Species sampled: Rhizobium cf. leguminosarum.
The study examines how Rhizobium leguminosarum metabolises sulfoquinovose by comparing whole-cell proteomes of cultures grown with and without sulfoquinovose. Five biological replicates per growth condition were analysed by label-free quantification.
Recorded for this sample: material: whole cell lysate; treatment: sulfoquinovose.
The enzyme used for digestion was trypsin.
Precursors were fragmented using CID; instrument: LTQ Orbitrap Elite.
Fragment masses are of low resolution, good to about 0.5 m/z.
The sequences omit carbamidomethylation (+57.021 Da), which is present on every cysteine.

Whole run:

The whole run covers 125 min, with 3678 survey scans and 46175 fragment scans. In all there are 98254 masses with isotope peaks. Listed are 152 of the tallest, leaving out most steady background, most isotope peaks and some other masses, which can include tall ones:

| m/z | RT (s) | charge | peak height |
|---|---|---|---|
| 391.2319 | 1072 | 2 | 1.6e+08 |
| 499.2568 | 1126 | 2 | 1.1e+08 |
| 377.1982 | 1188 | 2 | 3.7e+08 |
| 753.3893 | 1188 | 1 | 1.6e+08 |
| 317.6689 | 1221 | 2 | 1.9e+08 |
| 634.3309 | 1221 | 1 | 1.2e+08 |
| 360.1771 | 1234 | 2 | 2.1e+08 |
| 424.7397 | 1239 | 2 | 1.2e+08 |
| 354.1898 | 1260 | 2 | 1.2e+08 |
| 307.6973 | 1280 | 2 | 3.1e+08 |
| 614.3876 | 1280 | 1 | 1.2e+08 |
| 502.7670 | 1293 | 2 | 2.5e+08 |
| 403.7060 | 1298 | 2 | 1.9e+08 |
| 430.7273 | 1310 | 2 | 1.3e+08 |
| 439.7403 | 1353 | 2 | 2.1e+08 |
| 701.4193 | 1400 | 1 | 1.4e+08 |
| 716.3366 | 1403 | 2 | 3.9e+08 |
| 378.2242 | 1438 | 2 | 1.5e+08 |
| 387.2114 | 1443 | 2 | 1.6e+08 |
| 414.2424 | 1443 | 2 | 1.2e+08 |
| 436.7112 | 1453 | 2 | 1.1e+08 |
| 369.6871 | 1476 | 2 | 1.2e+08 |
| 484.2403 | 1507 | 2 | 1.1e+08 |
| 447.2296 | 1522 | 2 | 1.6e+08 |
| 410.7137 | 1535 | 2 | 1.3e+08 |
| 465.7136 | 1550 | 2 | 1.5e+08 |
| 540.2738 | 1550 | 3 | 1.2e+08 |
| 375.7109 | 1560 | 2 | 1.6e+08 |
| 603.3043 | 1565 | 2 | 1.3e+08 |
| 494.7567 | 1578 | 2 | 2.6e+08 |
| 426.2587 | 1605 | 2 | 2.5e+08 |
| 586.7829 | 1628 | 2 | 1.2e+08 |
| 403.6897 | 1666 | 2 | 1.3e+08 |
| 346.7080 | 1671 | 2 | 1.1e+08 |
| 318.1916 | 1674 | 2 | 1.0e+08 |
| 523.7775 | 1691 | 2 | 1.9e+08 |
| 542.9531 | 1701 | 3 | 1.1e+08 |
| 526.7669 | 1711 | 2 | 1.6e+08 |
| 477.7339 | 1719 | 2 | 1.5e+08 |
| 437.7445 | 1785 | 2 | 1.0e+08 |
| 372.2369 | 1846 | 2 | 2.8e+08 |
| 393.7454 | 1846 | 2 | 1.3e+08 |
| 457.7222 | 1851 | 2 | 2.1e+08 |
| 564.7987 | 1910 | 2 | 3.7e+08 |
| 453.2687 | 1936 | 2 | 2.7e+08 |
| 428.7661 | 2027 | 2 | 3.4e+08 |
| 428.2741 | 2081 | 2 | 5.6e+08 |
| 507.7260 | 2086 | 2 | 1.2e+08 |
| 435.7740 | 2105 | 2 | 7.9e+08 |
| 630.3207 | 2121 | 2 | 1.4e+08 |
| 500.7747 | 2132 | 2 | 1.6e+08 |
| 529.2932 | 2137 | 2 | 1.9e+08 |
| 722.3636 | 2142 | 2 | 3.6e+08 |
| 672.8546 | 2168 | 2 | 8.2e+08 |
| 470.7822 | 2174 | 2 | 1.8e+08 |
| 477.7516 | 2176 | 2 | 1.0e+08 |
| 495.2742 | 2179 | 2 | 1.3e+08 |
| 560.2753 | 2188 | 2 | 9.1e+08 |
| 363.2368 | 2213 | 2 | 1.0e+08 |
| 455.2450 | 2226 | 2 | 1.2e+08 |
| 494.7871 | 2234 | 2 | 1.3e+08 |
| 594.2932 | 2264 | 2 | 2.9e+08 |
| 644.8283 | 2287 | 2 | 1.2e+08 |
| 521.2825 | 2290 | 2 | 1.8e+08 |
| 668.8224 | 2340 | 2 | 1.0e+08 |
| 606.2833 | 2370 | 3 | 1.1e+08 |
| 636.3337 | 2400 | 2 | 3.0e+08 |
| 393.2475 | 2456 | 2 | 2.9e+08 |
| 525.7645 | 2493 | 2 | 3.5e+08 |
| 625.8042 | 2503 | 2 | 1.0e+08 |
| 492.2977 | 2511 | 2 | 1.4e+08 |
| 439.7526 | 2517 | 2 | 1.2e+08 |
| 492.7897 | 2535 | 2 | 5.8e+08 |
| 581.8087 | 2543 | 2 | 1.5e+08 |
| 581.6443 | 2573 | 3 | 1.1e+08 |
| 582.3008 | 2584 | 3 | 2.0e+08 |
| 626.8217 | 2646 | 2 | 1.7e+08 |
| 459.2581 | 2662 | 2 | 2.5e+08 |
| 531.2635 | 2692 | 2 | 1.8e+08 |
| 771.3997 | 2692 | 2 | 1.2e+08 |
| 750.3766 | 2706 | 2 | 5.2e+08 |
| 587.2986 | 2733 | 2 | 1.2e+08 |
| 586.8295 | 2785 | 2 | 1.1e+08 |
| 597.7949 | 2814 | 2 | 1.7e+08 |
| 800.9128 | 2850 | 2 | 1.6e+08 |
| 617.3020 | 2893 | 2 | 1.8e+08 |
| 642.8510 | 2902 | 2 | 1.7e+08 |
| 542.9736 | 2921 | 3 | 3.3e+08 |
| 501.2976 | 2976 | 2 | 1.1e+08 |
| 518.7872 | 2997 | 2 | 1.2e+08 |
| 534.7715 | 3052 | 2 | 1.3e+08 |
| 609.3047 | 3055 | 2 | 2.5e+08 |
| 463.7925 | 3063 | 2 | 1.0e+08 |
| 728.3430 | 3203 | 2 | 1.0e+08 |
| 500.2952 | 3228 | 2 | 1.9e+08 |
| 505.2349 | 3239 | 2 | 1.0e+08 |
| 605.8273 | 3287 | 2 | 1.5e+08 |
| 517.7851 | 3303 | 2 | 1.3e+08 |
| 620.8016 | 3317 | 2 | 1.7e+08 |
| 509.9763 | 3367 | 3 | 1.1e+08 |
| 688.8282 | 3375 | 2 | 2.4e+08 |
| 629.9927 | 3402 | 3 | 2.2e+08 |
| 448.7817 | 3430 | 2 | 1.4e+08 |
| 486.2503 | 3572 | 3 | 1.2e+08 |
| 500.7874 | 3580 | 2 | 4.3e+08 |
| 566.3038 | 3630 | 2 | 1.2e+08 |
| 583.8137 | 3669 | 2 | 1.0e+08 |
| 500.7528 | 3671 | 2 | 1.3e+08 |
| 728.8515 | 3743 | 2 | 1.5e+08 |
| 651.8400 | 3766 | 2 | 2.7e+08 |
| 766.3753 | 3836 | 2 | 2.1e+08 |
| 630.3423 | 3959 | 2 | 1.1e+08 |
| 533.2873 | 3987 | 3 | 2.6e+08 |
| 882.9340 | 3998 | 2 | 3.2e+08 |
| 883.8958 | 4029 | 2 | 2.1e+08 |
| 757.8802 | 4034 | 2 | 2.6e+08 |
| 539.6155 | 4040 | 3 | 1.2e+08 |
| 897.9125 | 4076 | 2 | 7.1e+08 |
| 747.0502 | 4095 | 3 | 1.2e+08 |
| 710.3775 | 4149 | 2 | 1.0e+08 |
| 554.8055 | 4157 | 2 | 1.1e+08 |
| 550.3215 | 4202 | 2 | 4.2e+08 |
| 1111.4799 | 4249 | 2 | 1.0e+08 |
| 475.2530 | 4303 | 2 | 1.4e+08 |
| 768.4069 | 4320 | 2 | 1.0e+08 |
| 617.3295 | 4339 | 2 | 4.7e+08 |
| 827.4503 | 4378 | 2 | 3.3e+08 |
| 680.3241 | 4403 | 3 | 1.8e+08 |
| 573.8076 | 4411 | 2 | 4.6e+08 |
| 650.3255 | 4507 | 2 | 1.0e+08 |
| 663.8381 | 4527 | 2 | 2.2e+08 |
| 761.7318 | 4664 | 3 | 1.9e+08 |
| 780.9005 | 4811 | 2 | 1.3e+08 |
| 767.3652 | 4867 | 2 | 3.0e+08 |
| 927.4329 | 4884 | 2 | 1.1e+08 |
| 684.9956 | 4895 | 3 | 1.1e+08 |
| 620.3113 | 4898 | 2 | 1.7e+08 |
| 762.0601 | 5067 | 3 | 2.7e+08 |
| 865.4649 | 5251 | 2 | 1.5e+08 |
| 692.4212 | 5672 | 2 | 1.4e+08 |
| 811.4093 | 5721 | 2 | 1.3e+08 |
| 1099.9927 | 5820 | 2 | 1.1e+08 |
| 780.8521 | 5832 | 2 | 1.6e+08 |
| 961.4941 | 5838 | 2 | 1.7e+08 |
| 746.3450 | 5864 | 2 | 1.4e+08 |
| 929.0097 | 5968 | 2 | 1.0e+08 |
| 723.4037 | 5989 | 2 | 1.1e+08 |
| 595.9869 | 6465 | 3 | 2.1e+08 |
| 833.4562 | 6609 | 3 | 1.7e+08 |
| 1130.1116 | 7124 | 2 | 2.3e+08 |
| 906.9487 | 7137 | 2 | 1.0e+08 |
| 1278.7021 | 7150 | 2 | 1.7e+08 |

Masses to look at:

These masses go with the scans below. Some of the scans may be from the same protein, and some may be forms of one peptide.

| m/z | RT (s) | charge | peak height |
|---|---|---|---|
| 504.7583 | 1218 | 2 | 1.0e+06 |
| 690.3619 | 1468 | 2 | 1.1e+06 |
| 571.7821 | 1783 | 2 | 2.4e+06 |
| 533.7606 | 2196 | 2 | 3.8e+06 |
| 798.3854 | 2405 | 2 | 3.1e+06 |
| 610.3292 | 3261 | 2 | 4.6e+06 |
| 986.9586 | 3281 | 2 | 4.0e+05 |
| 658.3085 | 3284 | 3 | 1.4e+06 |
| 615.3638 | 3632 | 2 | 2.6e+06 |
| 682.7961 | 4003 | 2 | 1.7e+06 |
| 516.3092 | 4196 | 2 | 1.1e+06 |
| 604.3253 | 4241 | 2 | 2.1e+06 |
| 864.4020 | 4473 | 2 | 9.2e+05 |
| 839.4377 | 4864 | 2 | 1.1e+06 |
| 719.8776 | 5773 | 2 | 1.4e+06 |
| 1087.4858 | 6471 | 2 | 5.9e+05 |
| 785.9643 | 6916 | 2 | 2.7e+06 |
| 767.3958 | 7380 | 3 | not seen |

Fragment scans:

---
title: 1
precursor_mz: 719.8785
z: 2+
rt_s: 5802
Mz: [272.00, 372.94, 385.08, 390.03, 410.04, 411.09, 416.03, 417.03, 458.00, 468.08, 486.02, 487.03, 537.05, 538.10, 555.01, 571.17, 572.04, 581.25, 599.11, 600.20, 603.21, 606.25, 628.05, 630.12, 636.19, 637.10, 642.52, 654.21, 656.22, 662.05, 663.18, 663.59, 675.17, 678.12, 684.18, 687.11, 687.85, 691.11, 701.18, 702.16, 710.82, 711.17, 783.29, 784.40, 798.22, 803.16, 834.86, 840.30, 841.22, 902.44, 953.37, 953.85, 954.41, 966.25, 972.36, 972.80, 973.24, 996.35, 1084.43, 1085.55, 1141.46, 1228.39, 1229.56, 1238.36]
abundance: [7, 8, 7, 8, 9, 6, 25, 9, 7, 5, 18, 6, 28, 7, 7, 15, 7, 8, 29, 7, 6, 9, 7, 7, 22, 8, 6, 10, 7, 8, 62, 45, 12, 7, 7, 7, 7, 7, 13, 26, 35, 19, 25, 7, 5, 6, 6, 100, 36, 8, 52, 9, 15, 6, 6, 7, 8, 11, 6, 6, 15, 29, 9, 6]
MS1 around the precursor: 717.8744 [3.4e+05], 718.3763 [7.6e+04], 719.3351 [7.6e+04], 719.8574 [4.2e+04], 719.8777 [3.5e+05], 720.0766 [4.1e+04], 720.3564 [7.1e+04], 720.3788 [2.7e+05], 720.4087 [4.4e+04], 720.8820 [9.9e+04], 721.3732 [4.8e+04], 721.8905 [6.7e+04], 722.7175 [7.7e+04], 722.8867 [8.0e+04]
Fragment annotation:
| m/z | ion |
|---|---|
| 390.03 | y3 |
| 537.05 | y4 |
| 636.19 | y5 |
| 783.29 | y6 |
| 840.30 | y7 |
| 953.37 | y8 |
| 1084.43 | y9 |
| 1141.46 | y10 |
| 1228.39 | y11 |
| 663.18 | y12++ |
| 486.02 | b5 |
| 599.11 | b6 |
| 656.22 | b7 |
| 803.16 | b8 |
| 902.44 | b9 |
| 372.94 | y3-NH3 |
| 654.21 | y12-H2O++ |
| 468.08 | b5-H2O |
| 581.25 | b6-H2O |
| 571.17 | y10++ or a6 |
| 710.82 | precursor-H2O++ |
| 487.03 | b5 isotope |
| 538.10 | y4 isotope |
| 600.20 | b6 isotope |
| 637.10 | y5 isotope |
| 784.40 | y6 isotope |
| 841.22 | y7 isotope |
| 1229.56 | y11 isotope |
Putative peptide: LPSGMLGFVFNTR (prob. 99%)

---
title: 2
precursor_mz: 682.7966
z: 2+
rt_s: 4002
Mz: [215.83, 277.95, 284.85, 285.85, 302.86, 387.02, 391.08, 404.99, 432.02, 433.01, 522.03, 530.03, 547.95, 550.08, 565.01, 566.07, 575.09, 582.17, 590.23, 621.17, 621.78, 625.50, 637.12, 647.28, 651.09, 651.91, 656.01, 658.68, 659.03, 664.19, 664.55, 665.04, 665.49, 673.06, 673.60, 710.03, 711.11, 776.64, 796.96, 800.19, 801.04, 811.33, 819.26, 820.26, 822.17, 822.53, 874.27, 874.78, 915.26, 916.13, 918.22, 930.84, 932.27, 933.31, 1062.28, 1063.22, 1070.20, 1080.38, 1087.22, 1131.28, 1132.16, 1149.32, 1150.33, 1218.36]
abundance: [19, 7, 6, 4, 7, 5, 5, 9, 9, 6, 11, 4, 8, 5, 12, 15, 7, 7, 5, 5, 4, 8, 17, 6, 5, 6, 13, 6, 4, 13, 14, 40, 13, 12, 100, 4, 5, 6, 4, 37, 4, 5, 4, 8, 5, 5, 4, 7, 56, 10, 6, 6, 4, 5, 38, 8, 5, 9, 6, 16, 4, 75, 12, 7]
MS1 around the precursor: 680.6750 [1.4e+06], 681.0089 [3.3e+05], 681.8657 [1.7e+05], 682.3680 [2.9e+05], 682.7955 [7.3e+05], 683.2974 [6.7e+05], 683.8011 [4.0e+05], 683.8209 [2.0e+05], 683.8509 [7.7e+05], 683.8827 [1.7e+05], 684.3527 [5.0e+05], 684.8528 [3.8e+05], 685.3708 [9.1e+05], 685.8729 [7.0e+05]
Fragment annotation:
| m/z | ion |
|---|---|
| 277.95 | y2 |
| 391.08 | y3 |
| 522.03 | y4 |
| 637.12 | y5 |
| 800.19 | y6 |
| 915.26 | y7 |
| 1062.28 | y8 |
| 1149.32 | y9 |
| 575.09 | y9++ |
| 215.83 | b2 |
| 302.86 | b3 |
| 565.01 | b5 |
| 1087.22 | b9 |
| 1218.36 | b10 |
| 1131.28 | y9-H2O |
| 566.07 | y9-H2O++ |
| 432.02 | b4-H2O |
| 547.95 | b5-NH3 |
| 710.03 | b6-H2O |
| 711.11 | b6-NH3 |
| 1070.20 | b9-NH3 |
| 673.60 | precursor-H2O++ |
| 801.04 | y6 isotope |
| 916.13 | y7 isotope |
| 1063.22 | y8 isotope |
| 1132.16 | y9-H2O isotope |
| 1150.33 | y9 isotope |
Putative peptide: TNSFDYDMIMK (prob. 99%)

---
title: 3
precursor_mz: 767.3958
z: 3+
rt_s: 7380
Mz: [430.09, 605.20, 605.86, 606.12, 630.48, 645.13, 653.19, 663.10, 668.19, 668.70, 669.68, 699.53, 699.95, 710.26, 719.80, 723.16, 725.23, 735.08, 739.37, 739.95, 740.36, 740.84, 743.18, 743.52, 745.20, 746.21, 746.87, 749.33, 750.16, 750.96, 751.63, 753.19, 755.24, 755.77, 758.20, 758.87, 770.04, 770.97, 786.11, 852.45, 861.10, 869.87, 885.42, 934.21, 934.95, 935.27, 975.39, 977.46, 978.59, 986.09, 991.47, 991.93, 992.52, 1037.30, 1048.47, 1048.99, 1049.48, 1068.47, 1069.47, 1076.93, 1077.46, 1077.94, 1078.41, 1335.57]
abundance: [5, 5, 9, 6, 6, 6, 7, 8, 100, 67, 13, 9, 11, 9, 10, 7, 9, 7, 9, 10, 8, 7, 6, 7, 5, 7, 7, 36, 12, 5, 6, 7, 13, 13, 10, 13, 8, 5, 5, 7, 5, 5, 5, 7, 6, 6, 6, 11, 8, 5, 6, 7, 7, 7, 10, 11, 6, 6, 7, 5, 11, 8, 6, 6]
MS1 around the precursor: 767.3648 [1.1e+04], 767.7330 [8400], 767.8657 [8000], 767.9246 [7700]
Fragment annotation: no ion series assigned
Putative peptide: none found

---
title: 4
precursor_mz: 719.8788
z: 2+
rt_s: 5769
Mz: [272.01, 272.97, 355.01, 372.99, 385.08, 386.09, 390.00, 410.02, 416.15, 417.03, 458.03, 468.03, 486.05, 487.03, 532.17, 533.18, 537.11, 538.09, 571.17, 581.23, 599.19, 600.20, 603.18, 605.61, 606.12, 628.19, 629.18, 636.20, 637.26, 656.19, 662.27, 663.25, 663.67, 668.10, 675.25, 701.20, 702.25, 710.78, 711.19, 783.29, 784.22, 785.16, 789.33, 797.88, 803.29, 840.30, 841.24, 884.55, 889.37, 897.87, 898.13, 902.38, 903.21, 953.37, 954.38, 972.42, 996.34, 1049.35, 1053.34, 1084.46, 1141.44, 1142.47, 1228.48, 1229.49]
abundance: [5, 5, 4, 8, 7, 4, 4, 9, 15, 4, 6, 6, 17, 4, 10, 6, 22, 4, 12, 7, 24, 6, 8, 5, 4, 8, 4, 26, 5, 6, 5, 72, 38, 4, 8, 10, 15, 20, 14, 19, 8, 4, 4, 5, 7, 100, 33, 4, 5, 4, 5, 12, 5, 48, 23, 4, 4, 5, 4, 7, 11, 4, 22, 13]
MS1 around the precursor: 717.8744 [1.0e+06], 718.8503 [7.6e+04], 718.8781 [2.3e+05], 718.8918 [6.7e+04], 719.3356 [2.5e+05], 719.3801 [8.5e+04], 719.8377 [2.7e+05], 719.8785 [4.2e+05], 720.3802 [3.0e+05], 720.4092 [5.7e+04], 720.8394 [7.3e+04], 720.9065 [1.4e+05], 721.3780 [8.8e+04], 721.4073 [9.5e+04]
Same precursor as scan 1. Shared peaks include scan 1's y5, y6, y7, y8, y9, y10, y11 and y12++.
Fragment annotation:
| m/z | ion |
|---|---|
| 390.00 | y3 |
| 537.11 | y4 |
| 636.20 | y5 |
| 783.29 | y6 |
| 840.30 | y7 |
| 953.37 | y8 |
| 1084.46 | y9 |
| 1141.44 | y10 |
| 1228.48 | y11 |
| 663.25 | y12++ |
| 355.01 | b4 |
| 486.05 | b5 |
| 599.19 | b6 |
| 656.19 | b7 |
| 803.29 | b8 |
| 902.38 | b9 |
| 1049.35 | b10 |
| 372.99 | y3-NH3 |
| 468.03 | b5-H2O |
| 581.23 | b6-H2O |
| 458.03 | a5 |
| 628.19 | a7 |
| 571.17 | y10++ or a6 |
| 710.78 | precursor-H2O++ |
| 487.03 | b5 isotope |
| 538.09 | y4 isotope |
| 600.20 | b6 isotope |
| 637.26 | y5 isotope |
| 784.22 | y6 isotope |
| 841.24 | y7 isotope |
| 903.21 | b9 isotope |
| 954.38 | y8 isotope |
| 1142.47 | y10 isotope |
| 1229.49 | y11 isotope |
Putative peptide: LPSGMLGFVFNTR (prob. 99%)

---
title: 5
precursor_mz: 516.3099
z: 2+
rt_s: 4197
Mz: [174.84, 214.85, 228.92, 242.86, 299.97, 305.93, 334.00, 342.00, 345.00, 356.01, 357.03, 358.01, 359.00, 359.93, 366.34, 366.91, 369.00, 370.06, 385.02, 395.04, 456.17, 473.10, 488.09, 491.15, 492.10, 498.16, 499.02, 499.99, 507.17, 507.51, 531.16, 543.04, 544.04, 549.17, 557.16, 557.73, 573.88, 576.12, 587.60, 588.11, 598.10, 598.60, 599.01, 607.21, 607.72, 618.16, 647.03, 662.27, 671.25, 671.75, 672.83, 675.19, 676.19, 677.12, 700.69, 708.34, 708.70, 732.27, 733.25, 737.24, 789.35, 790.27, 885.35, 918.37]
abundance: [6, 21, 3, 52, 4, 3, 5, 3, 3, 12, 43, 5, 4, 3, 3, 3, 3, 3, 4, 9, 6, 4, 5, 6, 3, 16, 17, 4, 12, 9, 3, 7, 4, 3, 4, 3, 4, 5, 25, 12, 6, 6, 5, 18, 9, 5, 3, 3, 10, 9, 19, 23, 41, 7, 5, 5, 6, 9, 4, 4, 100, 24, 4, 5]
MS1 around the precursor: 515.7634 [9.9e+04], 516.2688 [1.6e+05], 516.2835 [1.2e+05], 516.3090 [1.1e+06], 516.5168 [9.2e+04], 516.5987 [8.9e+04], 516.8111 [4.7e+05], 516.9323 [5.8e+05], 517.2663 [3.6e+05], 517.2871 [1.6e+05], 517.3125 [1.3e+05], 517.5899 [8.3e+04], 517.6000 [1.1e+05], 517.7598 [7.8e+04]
Fragment annotation:
| m/z | ion |
|---|---|
| 357.03 | y3 |
| 456.17 | y4 |
| 676.19 | y6 |
| 789.35 | y7 |
| 395.04 | y7++ |
| 918.37 | y8 |
| 242.86 | b2 |
| 356.01 | b3 |
| 576.12 | b5 |
| 675.19 | b6 |
| 885.35 | b8 |
| 214.85 | a2 |
| 491.15 | a4 |
| 507.17 | precursor-H2O++ |
| 358.01 | y3 isotope |
| 677.12 | y6 isotope |
| 790.27 | y7 isotope |
Putative peptide: LELYGVPLK (prob. 98%)

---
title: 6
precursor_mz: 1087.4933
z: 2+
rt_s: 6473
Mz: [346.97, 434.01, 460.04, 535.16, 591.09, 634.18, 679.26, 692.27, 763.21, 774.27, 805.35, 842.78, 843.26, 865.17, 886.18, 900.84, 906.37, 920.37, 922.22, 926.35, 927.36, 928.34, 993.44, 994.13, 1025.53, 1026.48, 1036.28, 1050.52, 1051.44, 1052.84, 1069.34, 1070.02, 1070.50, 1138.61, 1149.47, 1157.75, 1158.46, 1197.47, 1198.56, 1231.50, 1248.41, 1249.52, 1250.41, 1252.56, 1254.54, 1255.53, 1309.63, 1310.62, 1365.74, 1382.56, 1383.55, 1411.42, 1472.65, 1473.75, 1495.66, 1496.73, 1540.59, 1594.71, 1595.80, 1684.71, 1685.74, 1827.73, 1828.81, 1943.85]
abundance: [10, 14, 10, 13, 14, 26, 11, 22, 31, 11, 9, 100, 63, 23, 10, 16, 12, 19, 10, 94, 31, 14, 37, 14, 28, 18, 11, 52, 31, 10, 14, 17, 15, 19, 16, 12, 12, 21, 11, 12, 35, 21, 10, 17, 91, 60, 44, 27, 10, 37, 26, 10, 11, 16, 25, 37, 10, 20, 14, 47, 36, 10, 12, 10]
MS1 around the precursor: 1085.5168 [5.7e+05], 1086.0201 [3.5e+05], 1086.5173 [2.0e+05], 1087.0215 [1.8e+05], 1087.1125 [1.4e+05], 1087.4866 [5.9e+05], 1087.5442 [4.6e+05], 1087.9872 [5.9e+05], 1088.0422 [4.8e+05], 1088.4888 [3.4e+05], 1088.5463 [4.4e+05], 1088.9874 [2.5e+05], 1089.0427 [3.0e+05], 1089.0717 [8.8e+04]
Fragment annotation:
| m/z | ion |
|---|---|
| 434.01 | y3 |
| 634.18 | y5 |
| 763.21 | y6 |
| 926.35 | y7 |
| 1025.53 | y8 |
| 1138.61 | y9 |
| 1252.56 | y10 |
| 1309.63 | y11 |
| 1472.65 | y12 |
| 1684.71 | y14 |
| 842.78 | y14++ |
| 993.44 | y16++ |
| 865.17 | b7 |
| 922.22 | b8 |
| 1036.28 | b9 |
| 1149.47 | b10 |
| 1248.41 | b11 |
| 1411.42 | b12 |
| 1540.59 | b13 |
| 1231.50 | b11-NH3 |
| 346.97 | a3 |
| 927.36 | y7 isotope |
| 1026.48 | y8 isotope |
| 1249.52 | b11 isotope |
| 1310.62 | y11 isotope |
| 1685.74 | y14 isotope |
Putative peptide: GMWDPDYGNLVYESLMQR (prob. 90%)

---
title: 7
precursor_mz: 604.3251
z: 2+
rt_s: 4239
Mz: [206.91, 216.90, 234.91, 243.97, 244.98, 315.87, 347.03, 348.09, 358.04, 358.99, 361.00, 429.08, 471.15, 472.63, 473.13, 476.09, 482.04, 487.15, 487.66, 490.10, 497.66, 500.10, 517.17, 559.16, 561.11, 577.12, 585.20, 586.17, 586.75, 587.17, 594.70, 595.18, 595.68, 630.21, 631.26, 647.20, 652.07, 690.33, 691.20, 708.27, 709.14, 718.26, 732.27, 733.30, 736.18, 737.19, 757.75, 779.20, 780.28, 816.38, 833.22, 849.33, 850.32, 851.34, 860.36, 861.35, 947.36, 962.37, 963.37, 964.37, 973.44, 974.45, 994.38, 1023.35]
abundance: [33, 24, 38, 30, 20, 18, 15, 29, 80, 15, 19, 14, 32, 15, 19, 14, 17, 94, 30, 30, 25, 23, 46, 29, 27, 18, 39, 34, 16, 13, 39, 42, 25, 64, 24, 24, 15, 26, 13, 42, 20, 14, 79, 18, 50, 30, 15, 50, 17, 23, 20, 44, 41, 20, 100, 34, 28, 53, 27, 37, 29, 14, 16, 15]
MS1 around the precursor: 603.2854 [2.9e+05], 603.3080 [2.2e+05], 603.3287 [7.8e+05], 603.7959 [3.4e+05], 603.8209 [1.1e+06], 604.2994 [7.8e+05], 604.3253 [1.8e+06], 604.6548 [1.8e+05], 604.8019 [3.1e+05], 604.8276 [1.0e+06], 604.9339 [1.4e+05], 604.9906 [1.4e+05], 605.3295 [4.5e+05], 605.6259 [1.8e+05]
Fragment annotation:
| m/z | ion |
|---|---|
| 243.97 | y2 |
| 358.04 | y3 |
| 471.15 | y4 |
| 585.20 | y5 |
| 732.27 | y6 |
| 860.36 | y7 |
| 973.44 | y8 |
| 487.15 | y8++ |
| 234.91 | b2 |
| 348.09 | b3 |
| 476.09 | b4 |
| 964.37 | b8 |
| 216.90 | b2-H2O |
| 833.22 | b7-NH3 |
| 947.36 | b8-NH3 |
| 206.91 | a2 |
| 595.18 | precursor-H2O++ |
| 358.99 | y3 isotope |
| 733.30 | y6 isotope |
| 861.35 | y7 isotope |
| 974.45 | y8 isotope |
Putative peptide: SFIQFNLNPK (prob. 99%)

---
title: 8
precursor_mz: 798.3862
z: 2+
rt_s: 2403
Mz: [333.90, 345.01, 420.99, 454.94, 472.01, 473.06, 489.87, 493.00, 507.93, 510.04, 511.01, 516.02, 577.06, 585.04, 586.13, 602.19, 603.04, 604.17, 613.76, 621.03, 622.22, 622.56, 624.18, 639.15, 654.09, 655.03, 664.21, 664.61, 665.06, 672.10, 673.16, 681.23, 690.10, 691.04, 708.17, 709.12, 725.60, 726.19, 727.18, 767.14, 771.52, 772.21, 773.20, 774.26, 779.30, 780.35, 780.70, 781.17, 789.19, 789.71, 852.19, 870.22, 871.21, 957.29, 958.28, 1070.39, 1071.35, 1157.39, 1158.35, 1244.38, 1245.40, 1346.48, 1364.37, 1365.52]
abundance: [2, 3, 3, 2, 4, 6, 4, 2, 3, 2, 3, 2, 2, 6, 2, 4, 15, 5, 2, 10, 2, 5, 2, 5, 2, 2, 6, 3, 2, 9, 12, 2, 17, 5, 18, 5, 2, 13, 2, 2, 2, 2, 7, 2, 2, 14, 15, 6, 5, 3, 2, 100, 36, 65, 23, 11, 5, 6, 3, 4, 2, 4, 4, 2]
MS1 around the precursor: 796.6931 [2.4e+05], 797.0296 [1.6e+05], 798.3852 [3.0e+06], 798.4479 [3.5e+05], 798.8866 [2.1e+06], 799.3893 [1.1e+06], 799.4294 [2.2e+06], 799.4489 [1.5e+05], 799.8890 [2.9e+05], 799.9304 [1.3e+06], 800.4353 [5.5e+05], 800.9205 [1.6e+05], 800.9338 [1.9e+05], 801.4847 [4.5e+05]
Fragment annotation:
| m/z | ion |
|---|---|
| 345.01 | y3 |
| 473.06 | y4 |
| 602.19 | y5 |
| 773.20 | y7 |
| 870.22 | y8 |
| 957.29 | y9 |
| 1070.39 | y10 |
| 1157.39 | y11 |
| 1244.38 | y12 |
| 673.16 | y13++ |
| 639.15 | b6 |
| 726.19 | b7 |
| 1364.37 | b13 |
| 585.04 | y5-NH3 |
| 420.99 | b4-H2O |
| 621.03 | b6-H2O |
| 708.17 | b7-H2O |
| 1346.48 | b13-H2O |
| 789.19 | precursor-H2O++ |
| 586.13 | y5-NH3 isotope |
| 622.22 | b6-H2O isotope |
| 709.12 | b7-H2O isotope |
| 727.18 | b7 isotope |
| 774.26 | y7 isotope |
| 871.21 | y8 isotope |
| 958.28 | y9 isotope |
| 1071.35 | y10 isotope |
| 1158.35 | y11 isotope |
| 1245.40 | y12 isotope |
| 1365.52 | b13 isotope |
Putative peptide: SYTSSLSPGNEQLGR (prob. 99%)

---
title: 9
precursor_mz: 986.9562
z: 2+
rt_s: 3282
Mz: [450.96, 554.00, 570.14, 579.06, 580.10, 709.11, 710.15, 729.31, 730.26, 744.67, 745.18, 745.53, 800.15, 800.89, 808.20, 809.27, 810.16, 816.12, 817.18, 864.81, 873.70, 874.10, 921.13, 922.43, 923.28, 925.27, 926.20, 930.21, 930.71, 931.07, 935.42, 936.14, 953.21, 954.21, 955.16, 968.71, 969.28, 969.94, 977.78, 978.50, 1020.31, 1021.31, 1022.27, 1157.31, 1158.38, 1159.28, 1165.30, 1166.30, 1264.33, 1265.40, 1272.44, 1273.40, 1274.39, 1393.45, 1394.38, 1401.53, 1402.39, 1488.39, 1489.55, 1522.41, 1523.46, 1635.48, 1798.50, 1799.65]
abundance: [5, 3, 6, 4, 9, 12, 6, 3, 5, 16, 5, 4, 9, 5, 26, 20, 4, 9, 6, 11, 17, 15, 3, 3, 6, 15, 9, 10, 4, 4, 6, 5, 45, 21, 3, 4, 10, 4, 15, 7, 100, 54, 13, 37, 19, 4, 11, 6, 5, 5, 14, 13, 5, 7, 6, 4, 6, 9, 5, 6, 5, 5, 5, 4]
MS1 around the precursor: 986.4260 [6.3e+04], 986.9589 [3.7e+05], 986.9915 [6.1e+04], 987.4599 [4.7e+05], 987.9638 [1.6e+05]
Fragment annotation:
| m/z | ion |
|---|---|
| 450.96 | y3 |
| 580.10 | y4 |
| 709.11 | y5 |
| 808.20 | y6 |
| 923.28 | y7 |
| 1020.31 | y8 |
| 1157.31 | y9 |
| 579.06 | y9++ |
| 1272.44 | y10 |
| 1401.53 | y11 |
| 1488.39 | y12 |
| 744.67 | y12++ |
| 873.70 | y14++ |
| 930.21 | y15++ |
| 816.12 | b7 |
| 953.21 | b8 |
| 1165.30 | b10 |
| 1264.33 | b11 |
| 1393.45 | b12 |
| 1522.41 | b13 |
| 1635.48 | b14 |
| 1798.50 | b15 |
| 570.14 | y9-H2O++ |
| 800.15 | y13-H2O++ |
| 864.81 | y14-H2O++ |
| 554.00 | b5-H2O |
| 925.27 | a8 |
| 977.78 | precursor-H2O++ |
| 710.15 | y5 isotope |
| 817.18 | b7 isotope |
| 954.21 | b8 isotope |
| 1021.31 | y8 isotope |
| 1158.38 | y9 isotope |
| 1166.30 | b10 isotope |
| 1273.40 | y10 isotope |
| 1394.38 | b12 isotope |
| 1489.55 | y12 isotope |
| 1523.46 | b13 isotope |
| 1799.65 | b15 isotope |
Putative peptide: ILEESEDHPDVEELYR (prob. 99%)

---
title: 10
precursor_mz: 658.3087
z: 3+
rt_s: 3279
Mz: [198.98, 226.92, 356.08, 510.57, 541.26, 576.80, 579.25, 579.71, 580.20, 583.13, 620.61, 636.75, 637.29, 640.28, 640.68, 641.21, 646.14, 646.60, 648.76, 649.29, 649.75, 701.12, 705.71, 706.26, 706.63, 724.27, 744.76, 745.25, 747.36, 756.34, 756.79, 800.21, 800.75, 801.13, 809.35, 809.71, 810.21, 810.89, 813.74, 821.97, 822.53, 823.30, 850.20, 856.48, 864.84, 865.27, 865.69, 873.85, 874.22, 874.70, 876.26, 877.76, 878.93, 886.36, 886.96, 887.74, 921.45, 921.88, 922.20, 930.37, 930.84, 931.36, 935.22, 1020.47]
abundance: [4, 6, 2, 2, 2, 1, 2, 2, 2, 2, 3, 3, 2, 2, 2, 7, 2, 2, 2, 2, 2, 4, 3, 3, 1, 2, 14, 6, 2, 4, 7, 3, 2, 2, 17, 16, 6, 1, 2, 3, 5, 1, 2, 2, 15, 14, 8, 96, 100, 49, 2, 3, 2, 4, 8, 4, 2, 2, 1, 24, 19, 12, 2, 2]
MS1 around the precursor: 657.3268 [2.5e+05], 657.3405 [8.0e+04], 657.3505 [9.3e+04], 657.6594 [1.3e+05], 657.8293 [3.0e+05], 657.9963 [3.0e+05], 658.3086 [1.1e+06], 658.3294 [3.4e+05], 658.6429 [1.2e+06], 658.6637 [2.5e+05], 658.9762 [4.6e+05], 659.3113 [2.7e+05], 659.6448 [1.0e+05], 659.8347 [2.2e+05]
The same neutral mass as scan 9, in a different charge state and at about the same time. Recurring here: scan 9's y8, y9++, y12++ and y15++.
Fragment annotation:
| m/z | ion |
|---|---|
| 1020.47 | y8 |
| 579.25 | y9++ |
| 636.75 | y10++ |
| 744.76 | y12++ |
| 874.22 | y14++ |
| 930.37 | y15++ |
| 356.08 | b3 |
| 864.84 | y14-H2O++ |
| 809.35 | y13++ or b14-H2O++ |
Putative peptide: ILEESEDHPDVEELYR (prob. 99%)

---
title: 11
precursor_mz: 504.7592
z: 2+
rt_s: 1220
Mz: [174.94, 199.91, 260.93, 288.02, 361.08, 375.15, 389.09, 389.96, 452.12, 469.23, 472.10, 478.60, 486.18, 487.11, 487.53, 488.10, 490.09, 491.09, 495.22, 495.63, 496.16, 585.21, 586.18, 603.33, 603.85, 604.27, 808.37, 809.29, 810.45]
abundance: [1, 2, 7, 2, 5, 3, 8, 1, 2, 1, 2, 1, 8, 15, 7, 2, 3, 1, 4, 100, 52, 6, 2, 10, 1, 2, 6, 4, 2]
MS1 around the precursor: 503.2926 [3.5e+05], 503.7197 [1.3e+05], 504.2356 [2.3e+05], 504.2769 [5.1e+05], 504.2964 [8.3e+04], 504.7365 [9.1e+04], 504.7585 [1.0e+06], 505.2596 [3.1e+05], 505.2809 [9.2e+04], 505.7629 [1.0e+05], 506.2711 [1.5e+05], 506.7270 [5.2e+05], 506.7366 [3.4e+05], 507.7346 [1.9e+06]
Fragment annotation:
| m/z | ion |
|---|---|
| 260.93 | y3 |
| 603.33 | y6 |
| 585.21 | y6-H2O |
| 490.09 | b5-NH3 |
| 389.09 | y4 or b4-NH3 |
| 495.63 | precursor-H2O++ |
| 491.09 | b5-NH3 isotope |
Putative peptide: QGGYTIQGGK (prob. 90%)

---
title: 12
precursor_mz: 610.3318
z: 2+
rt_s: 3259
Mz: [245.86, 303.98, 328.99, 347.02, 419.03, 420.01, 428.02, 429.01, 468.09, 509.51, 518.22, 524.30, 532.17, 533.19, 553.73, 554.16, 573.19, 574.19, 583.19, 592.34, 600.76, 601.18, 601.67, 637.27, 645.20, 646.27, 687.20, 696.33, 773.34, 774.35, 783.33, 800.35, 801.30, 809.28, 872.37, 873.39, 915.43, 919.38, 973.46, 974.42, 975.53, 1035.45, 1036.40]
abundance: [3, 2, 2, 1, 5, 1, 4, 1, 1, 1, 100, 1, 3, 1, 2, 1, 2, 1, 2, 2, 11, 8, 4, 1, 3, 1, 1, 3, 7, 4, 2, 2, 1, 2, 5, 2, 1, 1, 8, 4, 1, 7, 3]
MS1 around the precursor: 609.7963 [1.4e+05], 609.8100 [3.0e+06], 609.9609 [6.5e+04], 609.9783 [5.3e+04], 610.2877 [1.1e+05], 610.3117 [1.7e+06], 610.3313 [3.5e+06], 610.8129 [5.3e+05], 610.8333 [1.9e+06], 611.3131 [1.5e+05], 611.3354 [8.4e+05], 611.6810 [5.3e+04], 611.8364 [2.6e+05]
Fragment annotation:
| m/z | ion |
|---|---|
| 583.19 | y5 |
| 696.33 | y6 |
| 1035.45 | y9 |
| 518.22 | y9++ |
| 553.73 | y10++ |
| 601.18 | precursor-H2O++ |
| 1036.40 | y9 isotope |
Putative peptide: IAPEILDGTYK (prob. 99%)

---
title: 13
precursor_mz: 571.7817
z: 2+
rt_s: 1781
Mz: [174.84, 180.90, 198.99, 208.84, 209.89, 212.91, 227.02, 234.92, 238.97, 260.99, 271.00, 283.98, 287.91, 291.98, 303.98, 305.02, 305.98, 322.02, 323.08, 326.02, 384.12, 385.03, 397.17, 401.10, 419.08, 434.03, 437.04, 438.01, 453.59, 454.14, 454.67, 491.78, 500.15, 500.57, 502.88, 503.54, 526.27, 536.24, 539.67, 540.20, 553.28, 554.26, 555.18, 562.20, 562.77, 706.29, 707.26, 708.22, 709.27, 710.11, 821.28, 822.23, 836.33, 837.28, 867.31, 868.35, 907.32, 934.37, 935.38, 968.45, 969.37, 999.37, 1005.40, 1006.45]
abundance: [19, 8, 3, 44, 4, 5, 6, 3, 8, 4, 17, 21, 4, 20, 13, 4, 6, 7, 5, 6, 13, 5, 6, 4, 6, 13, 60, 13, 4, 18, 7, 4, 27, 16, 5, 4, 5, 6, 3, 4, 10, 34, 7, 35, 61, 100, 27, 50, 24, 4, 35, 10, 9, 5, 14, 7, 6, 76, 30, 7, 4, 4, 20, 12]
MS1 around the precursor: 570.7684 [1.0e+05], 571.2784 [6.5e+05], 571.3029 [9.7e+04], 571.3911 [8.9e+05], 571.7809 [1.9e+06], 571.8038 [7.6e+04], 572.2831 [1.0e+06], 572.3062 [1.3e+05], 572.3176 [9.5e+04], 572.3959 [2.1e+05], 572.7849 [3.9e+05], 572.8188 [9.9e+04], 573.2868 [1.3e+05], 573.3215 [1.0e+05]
Fragment annotation:
| m/z | ion |
|---|---|
| 706.29 | y6 |
| 821.28 | y7 |
| 934.37 | y8 |
| 1005.40 | y9 |
| 208.84 | b2 |
| 322.02 | b3 |
| 968.45 | b9 |
| 303.98 | b3-H2O |
| 180.90 | a2 |
| 437.04 | y3 or b4 |
| 562.77 | precursor-H2O++ |
| 707.26 | y6 isotope |
| 822.23 | y7 isotope |
| 935.38 | y8 isotope |
| 969.37 | b9 isotope |
| 1006.45 | y9 isotope |
Putative peptide: HAIDPATFDR (prob. 99%)

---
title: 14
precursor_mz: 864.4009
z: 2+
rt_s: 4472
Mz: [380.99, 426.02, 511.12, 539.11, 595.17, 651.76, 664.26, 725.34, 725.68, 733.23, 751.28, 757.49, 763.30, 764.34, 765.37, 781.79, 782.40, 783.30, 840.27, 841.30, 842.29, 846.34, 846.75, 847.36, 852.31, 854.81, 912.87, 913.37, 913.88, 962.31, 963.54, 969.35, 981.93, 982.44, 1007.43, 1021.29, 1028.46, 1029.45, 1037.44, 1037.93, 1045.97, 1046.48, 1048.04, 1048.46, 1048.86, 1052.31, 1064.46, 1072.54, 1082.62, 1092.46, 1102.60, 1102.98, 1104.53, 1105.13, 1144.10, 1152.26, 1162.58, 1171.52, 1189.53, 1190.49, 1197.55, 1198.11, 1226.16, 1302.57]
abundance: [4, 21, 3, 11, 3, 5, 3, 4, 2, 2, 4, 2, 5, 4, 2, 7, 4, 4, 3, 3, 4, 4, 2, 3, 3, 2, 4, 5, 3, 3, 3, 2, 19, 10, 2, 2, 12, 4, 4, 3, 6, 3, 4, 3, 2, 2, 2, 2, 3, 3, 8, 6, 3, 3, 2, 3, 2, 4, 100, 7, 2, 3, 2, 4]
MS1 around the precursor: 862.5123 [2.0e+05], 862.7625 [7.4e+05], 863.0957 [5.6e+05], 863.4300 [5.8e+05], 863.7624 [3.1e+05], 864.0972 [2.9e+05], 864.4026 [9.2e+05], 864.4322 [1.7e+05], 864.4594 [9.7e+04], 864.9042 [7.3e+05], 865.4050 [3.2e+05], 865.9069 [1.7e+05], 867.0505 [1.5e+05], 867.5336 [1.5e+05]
Fragment annotation:
| m/z | ion |
|---|---|
| 664.26 | y6 |
| 763.30 | y7 |
| 1092.46 | y10 |
| 1189.53 | y11 |
| 595.17 | y11++ |
| 1302.57 | y12 |
| 651.76 | y12++ |
| 426.02 | b3 |
| 539.11 | b4 |
| 1064.46 | b9 |
| 1171.52 | y11-H2O |
| 1046.48 | b9-H2O |
| 1190.49 | y11 isotope |
Putative peptide: DFYIPAEEVTETEGK (prob. 99%)

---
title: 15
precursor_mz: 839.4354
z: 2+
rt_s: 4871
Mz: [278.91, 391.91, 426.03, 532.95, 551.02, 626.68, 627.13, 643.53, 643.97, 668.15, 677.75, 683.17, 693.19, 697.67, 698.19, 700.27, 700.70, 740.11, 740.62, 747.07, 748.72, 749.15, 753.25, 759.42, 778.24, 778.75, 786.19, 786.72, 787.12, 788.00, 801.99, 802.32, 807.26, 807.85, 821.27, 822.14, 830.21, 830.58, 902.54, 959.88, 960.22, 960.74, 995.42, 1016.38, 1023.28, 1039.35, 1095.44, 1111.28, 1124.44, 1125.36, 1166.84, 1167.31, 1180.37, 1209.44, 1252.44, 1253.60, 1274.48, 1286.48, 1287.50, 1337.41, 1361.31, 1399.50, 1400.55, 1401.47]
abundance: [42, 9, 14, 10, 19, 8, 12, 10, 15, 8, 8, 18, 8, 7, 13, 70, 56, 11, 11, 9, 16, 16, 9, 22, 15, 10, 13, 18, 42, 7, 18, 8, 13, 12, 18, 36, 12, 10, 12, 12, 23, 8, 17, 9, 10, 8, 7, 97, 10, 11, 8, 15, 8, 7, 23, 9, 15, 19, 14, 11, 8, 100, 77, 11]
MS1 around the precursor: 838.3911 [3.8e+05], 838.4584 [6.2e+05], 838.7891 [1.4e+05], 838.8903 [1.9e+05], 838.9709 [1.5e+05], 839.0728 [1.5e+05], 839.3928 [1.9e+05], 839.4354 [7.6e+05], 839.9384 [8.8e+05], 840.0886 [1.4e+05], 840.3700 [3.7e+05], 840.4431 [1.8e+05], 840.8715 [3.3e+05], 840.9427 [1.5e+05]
Fragment annotation: no ion series assigned
Putative peptide: not identified

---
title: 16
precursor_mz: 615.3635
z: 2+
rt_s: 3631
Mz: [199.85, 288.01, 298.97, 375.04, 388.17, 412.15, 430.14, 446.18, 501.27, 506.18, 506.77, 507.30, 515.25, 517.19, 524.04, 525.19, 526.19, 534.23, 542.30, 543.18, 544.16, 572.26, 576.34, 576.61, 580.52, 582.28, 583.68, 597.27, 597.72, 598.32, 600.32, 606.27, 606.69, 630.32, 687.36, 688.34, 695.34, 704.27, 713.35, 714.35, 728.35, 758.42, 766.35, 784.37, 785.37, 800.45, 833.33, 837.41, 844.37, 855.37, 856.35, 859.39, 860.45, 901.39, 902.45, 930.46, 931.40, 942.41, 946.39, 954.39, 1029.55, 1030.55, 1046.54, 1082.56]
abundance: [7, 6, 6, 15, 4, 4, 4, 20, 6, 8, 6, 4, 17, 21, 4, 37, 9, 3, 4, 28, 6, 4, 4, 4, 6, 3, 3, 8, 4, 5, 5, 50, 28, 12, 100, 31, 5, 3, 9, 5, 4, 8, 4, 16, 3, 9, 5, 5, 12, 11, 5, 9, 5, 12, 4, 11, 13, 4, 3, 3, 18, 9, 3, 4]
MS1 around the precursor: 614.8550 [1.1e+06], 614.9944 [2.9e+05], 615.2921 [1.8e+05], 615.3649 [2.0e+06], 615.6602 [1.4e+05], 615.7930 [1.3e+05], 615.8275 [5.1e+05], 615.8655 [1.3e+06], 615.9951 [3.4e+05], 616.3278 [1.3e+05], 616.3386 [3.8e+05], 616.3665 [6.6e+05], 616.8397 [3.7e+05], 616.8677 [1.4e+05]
Fragment annotation:
| m/z | ion |
|---|---|
| 288.01 | y2 |
| 375.04 | y3 |
| 446.18 | y4 |
| 517.19 | y5 |
| 630.32 | y6 |
| 687.36 | y7 |
| 800.45 | y8 |
| 901.39 | y9 |
| 1029.55 | y10 |
| 430.14 | b4 |
| 543.18 | b5 |
| 600.32 | b6 |
| 713.35 | b7 |
| 784.37 | b8 |
| 855.37 | b9 |
| 942.41 | b10 |
| 412.15 | b4-H2O |
| 525.19 | b5-H2O |
| 582.28 | b6-H2O |
| 695.34 | b7-H2O |
| 766.35 | b8-H2O |
| 837.41 | b9-H2O |
| 515.25 | a5 or y10++ |
| 606.27 | precursor-H2O++ |
| 544.16 | b5 isotope |
| 688.34 | y7 isotope |
| 714.35 | b7 isotope |
| 785.37 | b8 isotope |
| 856.35 | b9 isotope |
| 902.45 | y9 isotope |
| 1030.55 | y10 isotope |
Putative peptide: SLQTIGIAASIR (prob. 99%)

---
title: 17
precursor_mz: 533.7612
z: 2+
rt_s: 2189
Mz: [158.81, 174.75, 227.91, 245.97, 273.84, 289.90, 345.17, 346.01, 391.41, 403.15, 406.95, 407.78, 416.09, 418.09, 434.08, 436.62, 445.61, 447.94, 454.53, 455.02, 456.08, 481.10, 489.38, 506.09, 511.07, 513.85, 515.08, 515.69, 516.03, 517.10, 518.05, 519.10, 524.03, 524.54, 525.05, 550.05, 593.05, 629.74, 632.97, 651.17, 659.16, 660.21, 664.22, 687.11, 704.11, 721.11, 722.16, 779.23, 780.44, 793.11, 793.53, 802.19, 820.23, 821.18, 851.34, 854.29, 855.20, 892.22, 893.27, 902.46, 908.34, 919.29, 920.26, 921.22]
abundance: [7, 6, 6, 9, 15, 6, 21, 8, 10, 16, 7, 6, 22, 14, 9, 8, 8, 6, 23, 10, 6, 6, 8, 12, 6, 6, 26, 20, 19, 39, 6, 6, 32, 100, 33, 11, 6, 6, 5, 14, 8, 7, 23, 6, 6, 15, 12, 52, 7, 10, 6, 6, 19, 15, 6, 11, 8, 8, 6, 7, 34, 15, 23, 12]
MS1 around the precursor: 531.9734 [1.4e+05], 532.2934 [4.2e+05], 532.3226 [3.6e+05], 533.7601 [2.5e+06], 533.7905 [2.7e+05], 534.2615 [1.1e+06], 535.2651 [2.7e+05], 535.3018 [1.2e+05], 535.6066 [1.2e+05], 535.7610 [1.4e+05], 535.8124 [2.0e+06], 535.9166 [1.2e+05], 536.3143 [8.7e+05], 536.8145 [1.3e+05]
Fragment annotation:
| m/z | ion |
|---|---|
| 345.17 | y3 |
| 416.09 | y4 |
| 517.10 | y5 |
| 664.22 | y6 |
| 779.23 | y7 |
| 908.34 | y8 |
| 454.53 | y8++ |
| 158.81 | b2 |
| 403.15 | b4 |
| 550.05 | b5 |
| 651.17 | b6 |
| 793.11 | b8 |
| 892.22 | b9 |
| 704.11 | b7-H2O |
| 524.54 | precursor-H2O++ |
| 518.05 | y5 isotope |
| 893.27 | b9 isotope |
Putative peptide: SAEDFTAAVR (prob. 99%)

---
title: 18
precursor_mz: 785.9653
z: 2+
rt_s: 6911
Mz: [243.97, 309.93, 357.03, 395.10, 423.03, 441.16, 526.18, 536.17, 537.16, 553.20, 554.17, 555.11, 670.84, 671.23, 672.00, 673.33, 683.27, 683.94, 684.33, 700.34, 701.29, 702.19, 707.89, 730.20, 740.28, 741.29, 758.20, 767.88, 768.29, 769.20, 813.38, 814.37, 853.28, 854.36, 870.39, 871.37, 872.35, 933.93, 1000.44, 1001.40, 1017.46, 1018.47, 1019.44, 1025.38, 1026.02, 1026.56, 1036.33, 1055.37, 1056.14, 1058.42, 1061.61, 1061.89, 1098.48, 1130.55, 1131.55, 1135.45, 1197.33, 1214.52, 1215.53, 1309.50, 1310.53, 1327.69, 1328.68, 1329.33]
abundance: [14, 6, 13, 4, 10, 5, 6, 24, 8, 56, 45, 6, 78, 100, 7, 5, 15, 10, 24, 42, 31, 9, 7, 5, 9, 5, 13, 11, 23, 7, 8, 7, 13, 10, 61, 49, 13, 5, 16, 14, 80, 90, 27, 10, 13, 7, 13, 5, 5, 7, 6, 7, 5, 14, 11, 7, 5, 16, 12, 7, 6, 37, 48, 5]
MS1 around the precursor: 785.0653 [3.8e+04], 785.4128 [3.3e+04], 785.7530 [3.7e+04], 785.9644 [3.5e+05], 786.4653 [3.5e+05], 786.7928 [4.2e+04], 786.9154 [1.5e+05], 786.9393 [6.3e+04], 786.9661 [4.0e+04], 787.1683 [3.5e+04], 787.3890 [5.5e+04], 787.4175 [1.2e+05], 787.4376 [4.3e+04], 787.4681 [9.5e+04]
Fragment annotation:
| m/z | ion |
|---|---|
| 243.97 | y2 |
| 357.03 | y3 |
| 553.20 | y5 |
| 700.34 | y6 |
| 813.38 | y7 |
| 870.39 | y8 |
| 1017.46 | y9 |
| 1130.55 | y10 |
| 671.23 | y12++ |
| 441.16 | b4 |
| 758.20 | b7 |
| 1018.47 | b9 |
| 1214.52 | b11 |
| 1327.69 | b12 |
| 309.93 | b3-H2O |
| 423.03 | b4-H2O |
| 740.28 | b7-H2O |
| 1098.48 | b10-NH3 |
| 1309.50 | b12-H2O |
| 526.18 | a5 |
| 673.33 | a6 |
| 730.20 | a7 |
| 536.17 | b5-H2O or y5-NH3 |
| 683.27 | b6-H2O or y6-NH3 |
| 853.28 | b8-H2O or y8-NH3 |
| 1000.44 | b9-H2O or y9-NH3 |
| 1019.44 | b9 isotope |
| 1131.55 | y10 isotope |
| 1215.53 | b11 isotope |
| 1310.53 | b12-H2O isotope |
Putative peptide: ETPLIFGLFPVLPK (prob. 99%)

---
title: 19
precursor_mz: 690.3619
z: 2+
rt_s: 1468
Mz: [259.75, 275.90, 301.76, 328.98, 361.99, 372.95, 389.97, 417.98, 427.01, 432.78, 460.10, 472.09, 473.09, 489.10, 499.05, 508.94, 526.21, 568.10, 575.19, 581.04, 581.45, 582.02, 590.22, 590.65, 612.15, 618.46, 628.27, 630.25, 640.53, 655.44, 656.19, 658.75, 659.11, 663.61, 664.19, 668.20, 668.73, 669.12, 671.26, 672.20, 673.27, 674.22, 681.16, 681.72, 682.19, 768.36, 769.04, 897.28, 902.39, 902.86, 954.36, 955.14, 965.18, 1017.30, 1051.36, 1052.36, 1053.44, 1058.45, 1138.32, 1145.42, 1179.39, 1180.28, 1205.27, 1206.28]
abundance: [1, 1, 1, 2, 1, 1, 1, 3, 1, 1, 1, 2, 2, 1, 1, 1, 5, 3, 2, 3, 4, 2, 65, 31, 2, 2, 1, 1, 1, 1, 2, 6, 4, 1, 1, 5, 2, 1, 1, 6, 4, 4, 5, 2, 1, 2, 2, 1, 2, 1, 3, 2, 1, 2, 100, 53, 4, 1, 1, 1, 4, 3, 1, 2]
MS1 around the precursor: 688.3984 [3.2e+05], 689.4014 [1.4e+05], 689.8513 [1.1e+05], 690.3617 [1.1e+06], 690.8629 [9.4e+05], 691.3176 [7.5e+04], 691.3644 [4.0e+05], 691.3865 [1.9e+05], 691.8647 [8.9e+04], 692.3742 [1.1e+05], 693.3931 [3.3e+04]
Fragment annotation:
| m/z | ion |
|---|---|
| 568.10 | y4 |
| 768.36 | y6 |
| 954.36 | y8 |
| 1051.36 | y9 |
| 526.21 | y9++ |
| 1179.39 | y10 |
| 590.22 | y10++ |
| 1052.36 | y9 isotope |
| 1180.28 | y10 isotope |
Putative peptide: TVKPGESITYER (prob. 95%)

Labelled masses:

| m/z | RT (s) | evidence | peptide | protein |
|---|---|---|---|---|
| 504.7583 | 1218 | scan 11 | QGGYTIQGGK | Bicyclomycin resistance protein (A0A1B1CG77) |
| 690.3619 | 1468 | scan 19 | TVKPGESITYER | Bicyclomycin resistance protein (A0A1B1CG77) |
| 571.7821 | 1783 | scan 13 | HAIDPATFDR | Bicyclomycin resistance protein (A0A1B1CG77) |
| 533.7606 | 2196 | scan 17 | SAEDFTAAVR | Bicyclomycin resistance protein (A0A1B1CG77) |
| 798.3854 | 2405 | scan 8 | SYTSSLSPGNEQLGR | Bicyclomycin resistance protein (A0A1B1CG77) |
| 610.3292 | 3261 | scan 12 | IAPEILDGTYK | Bicyclomycin resistance protein (A0A1B1CG77) |
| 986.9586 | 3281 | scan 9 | ILEESEDHPDVEELYR | fur |
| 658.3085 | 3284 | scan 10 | ILEESEDHPDVEELYR | fur |
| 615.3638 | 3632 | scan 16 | SLQTIGIAASIR | Bicyclomycin resistance protein (A0A1B1CG77) |
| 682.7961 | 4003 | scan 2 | TNSFDYDMIMK | Bicyclomycin resistance protein (A0A1B1CG77) |
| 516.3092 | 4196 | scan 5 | LELYGVPLK | fur |
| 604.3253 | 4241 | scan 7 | SFIQFNLNPK | Bicyclomycin resistance protein (A0A1B1CG77) |
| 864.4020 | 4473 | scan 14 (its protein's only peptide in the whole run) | DFYIPAEEVTETEGK | Cytochrome o ubiquinol oxidase subunit I (A0A4Q1U399) (rests on one peptide) |
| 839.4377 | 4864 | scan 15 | no label | - |
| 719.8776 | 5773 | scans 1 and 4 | LPSGMLGFVFNTR | Bicyclomycin resistance protein (A0A1B1CG77) |
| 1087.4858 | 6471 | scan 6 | GMWDPDYGNLVYESLMQR | Bicyclomycin resistance protein (A0A1B1CG77) |
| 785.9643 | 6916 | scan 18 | ETPLIFGLFPVLPK | Bicyclomycin resistance protein (A0A1B1CG77) |
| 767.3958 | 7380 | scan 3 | no label | - |

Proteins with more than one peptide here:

- Scans 1, 2, 4, 6, 7, 8, 11, 12, 13, 16, 17, 18 and 19: 12 peptides of Bicyclomycin resistance protein (BA011_07140, A0A1B1CG77, Rhizobium leguminosarum). These scans cover residues 78-95, 118-127, 185-208, 224-235, 310-322, 387-397, 420-429, 459-470, 481-506 and 540-549 of its 600 residues.
- Scans 5, 9 and 10: 2 peptides of Ferric uptake regulation protein (fur, A0A7Y2R335, Rhizobium laguerreae). These scans cover residues 29-44 and 130-138 of its 142 residues.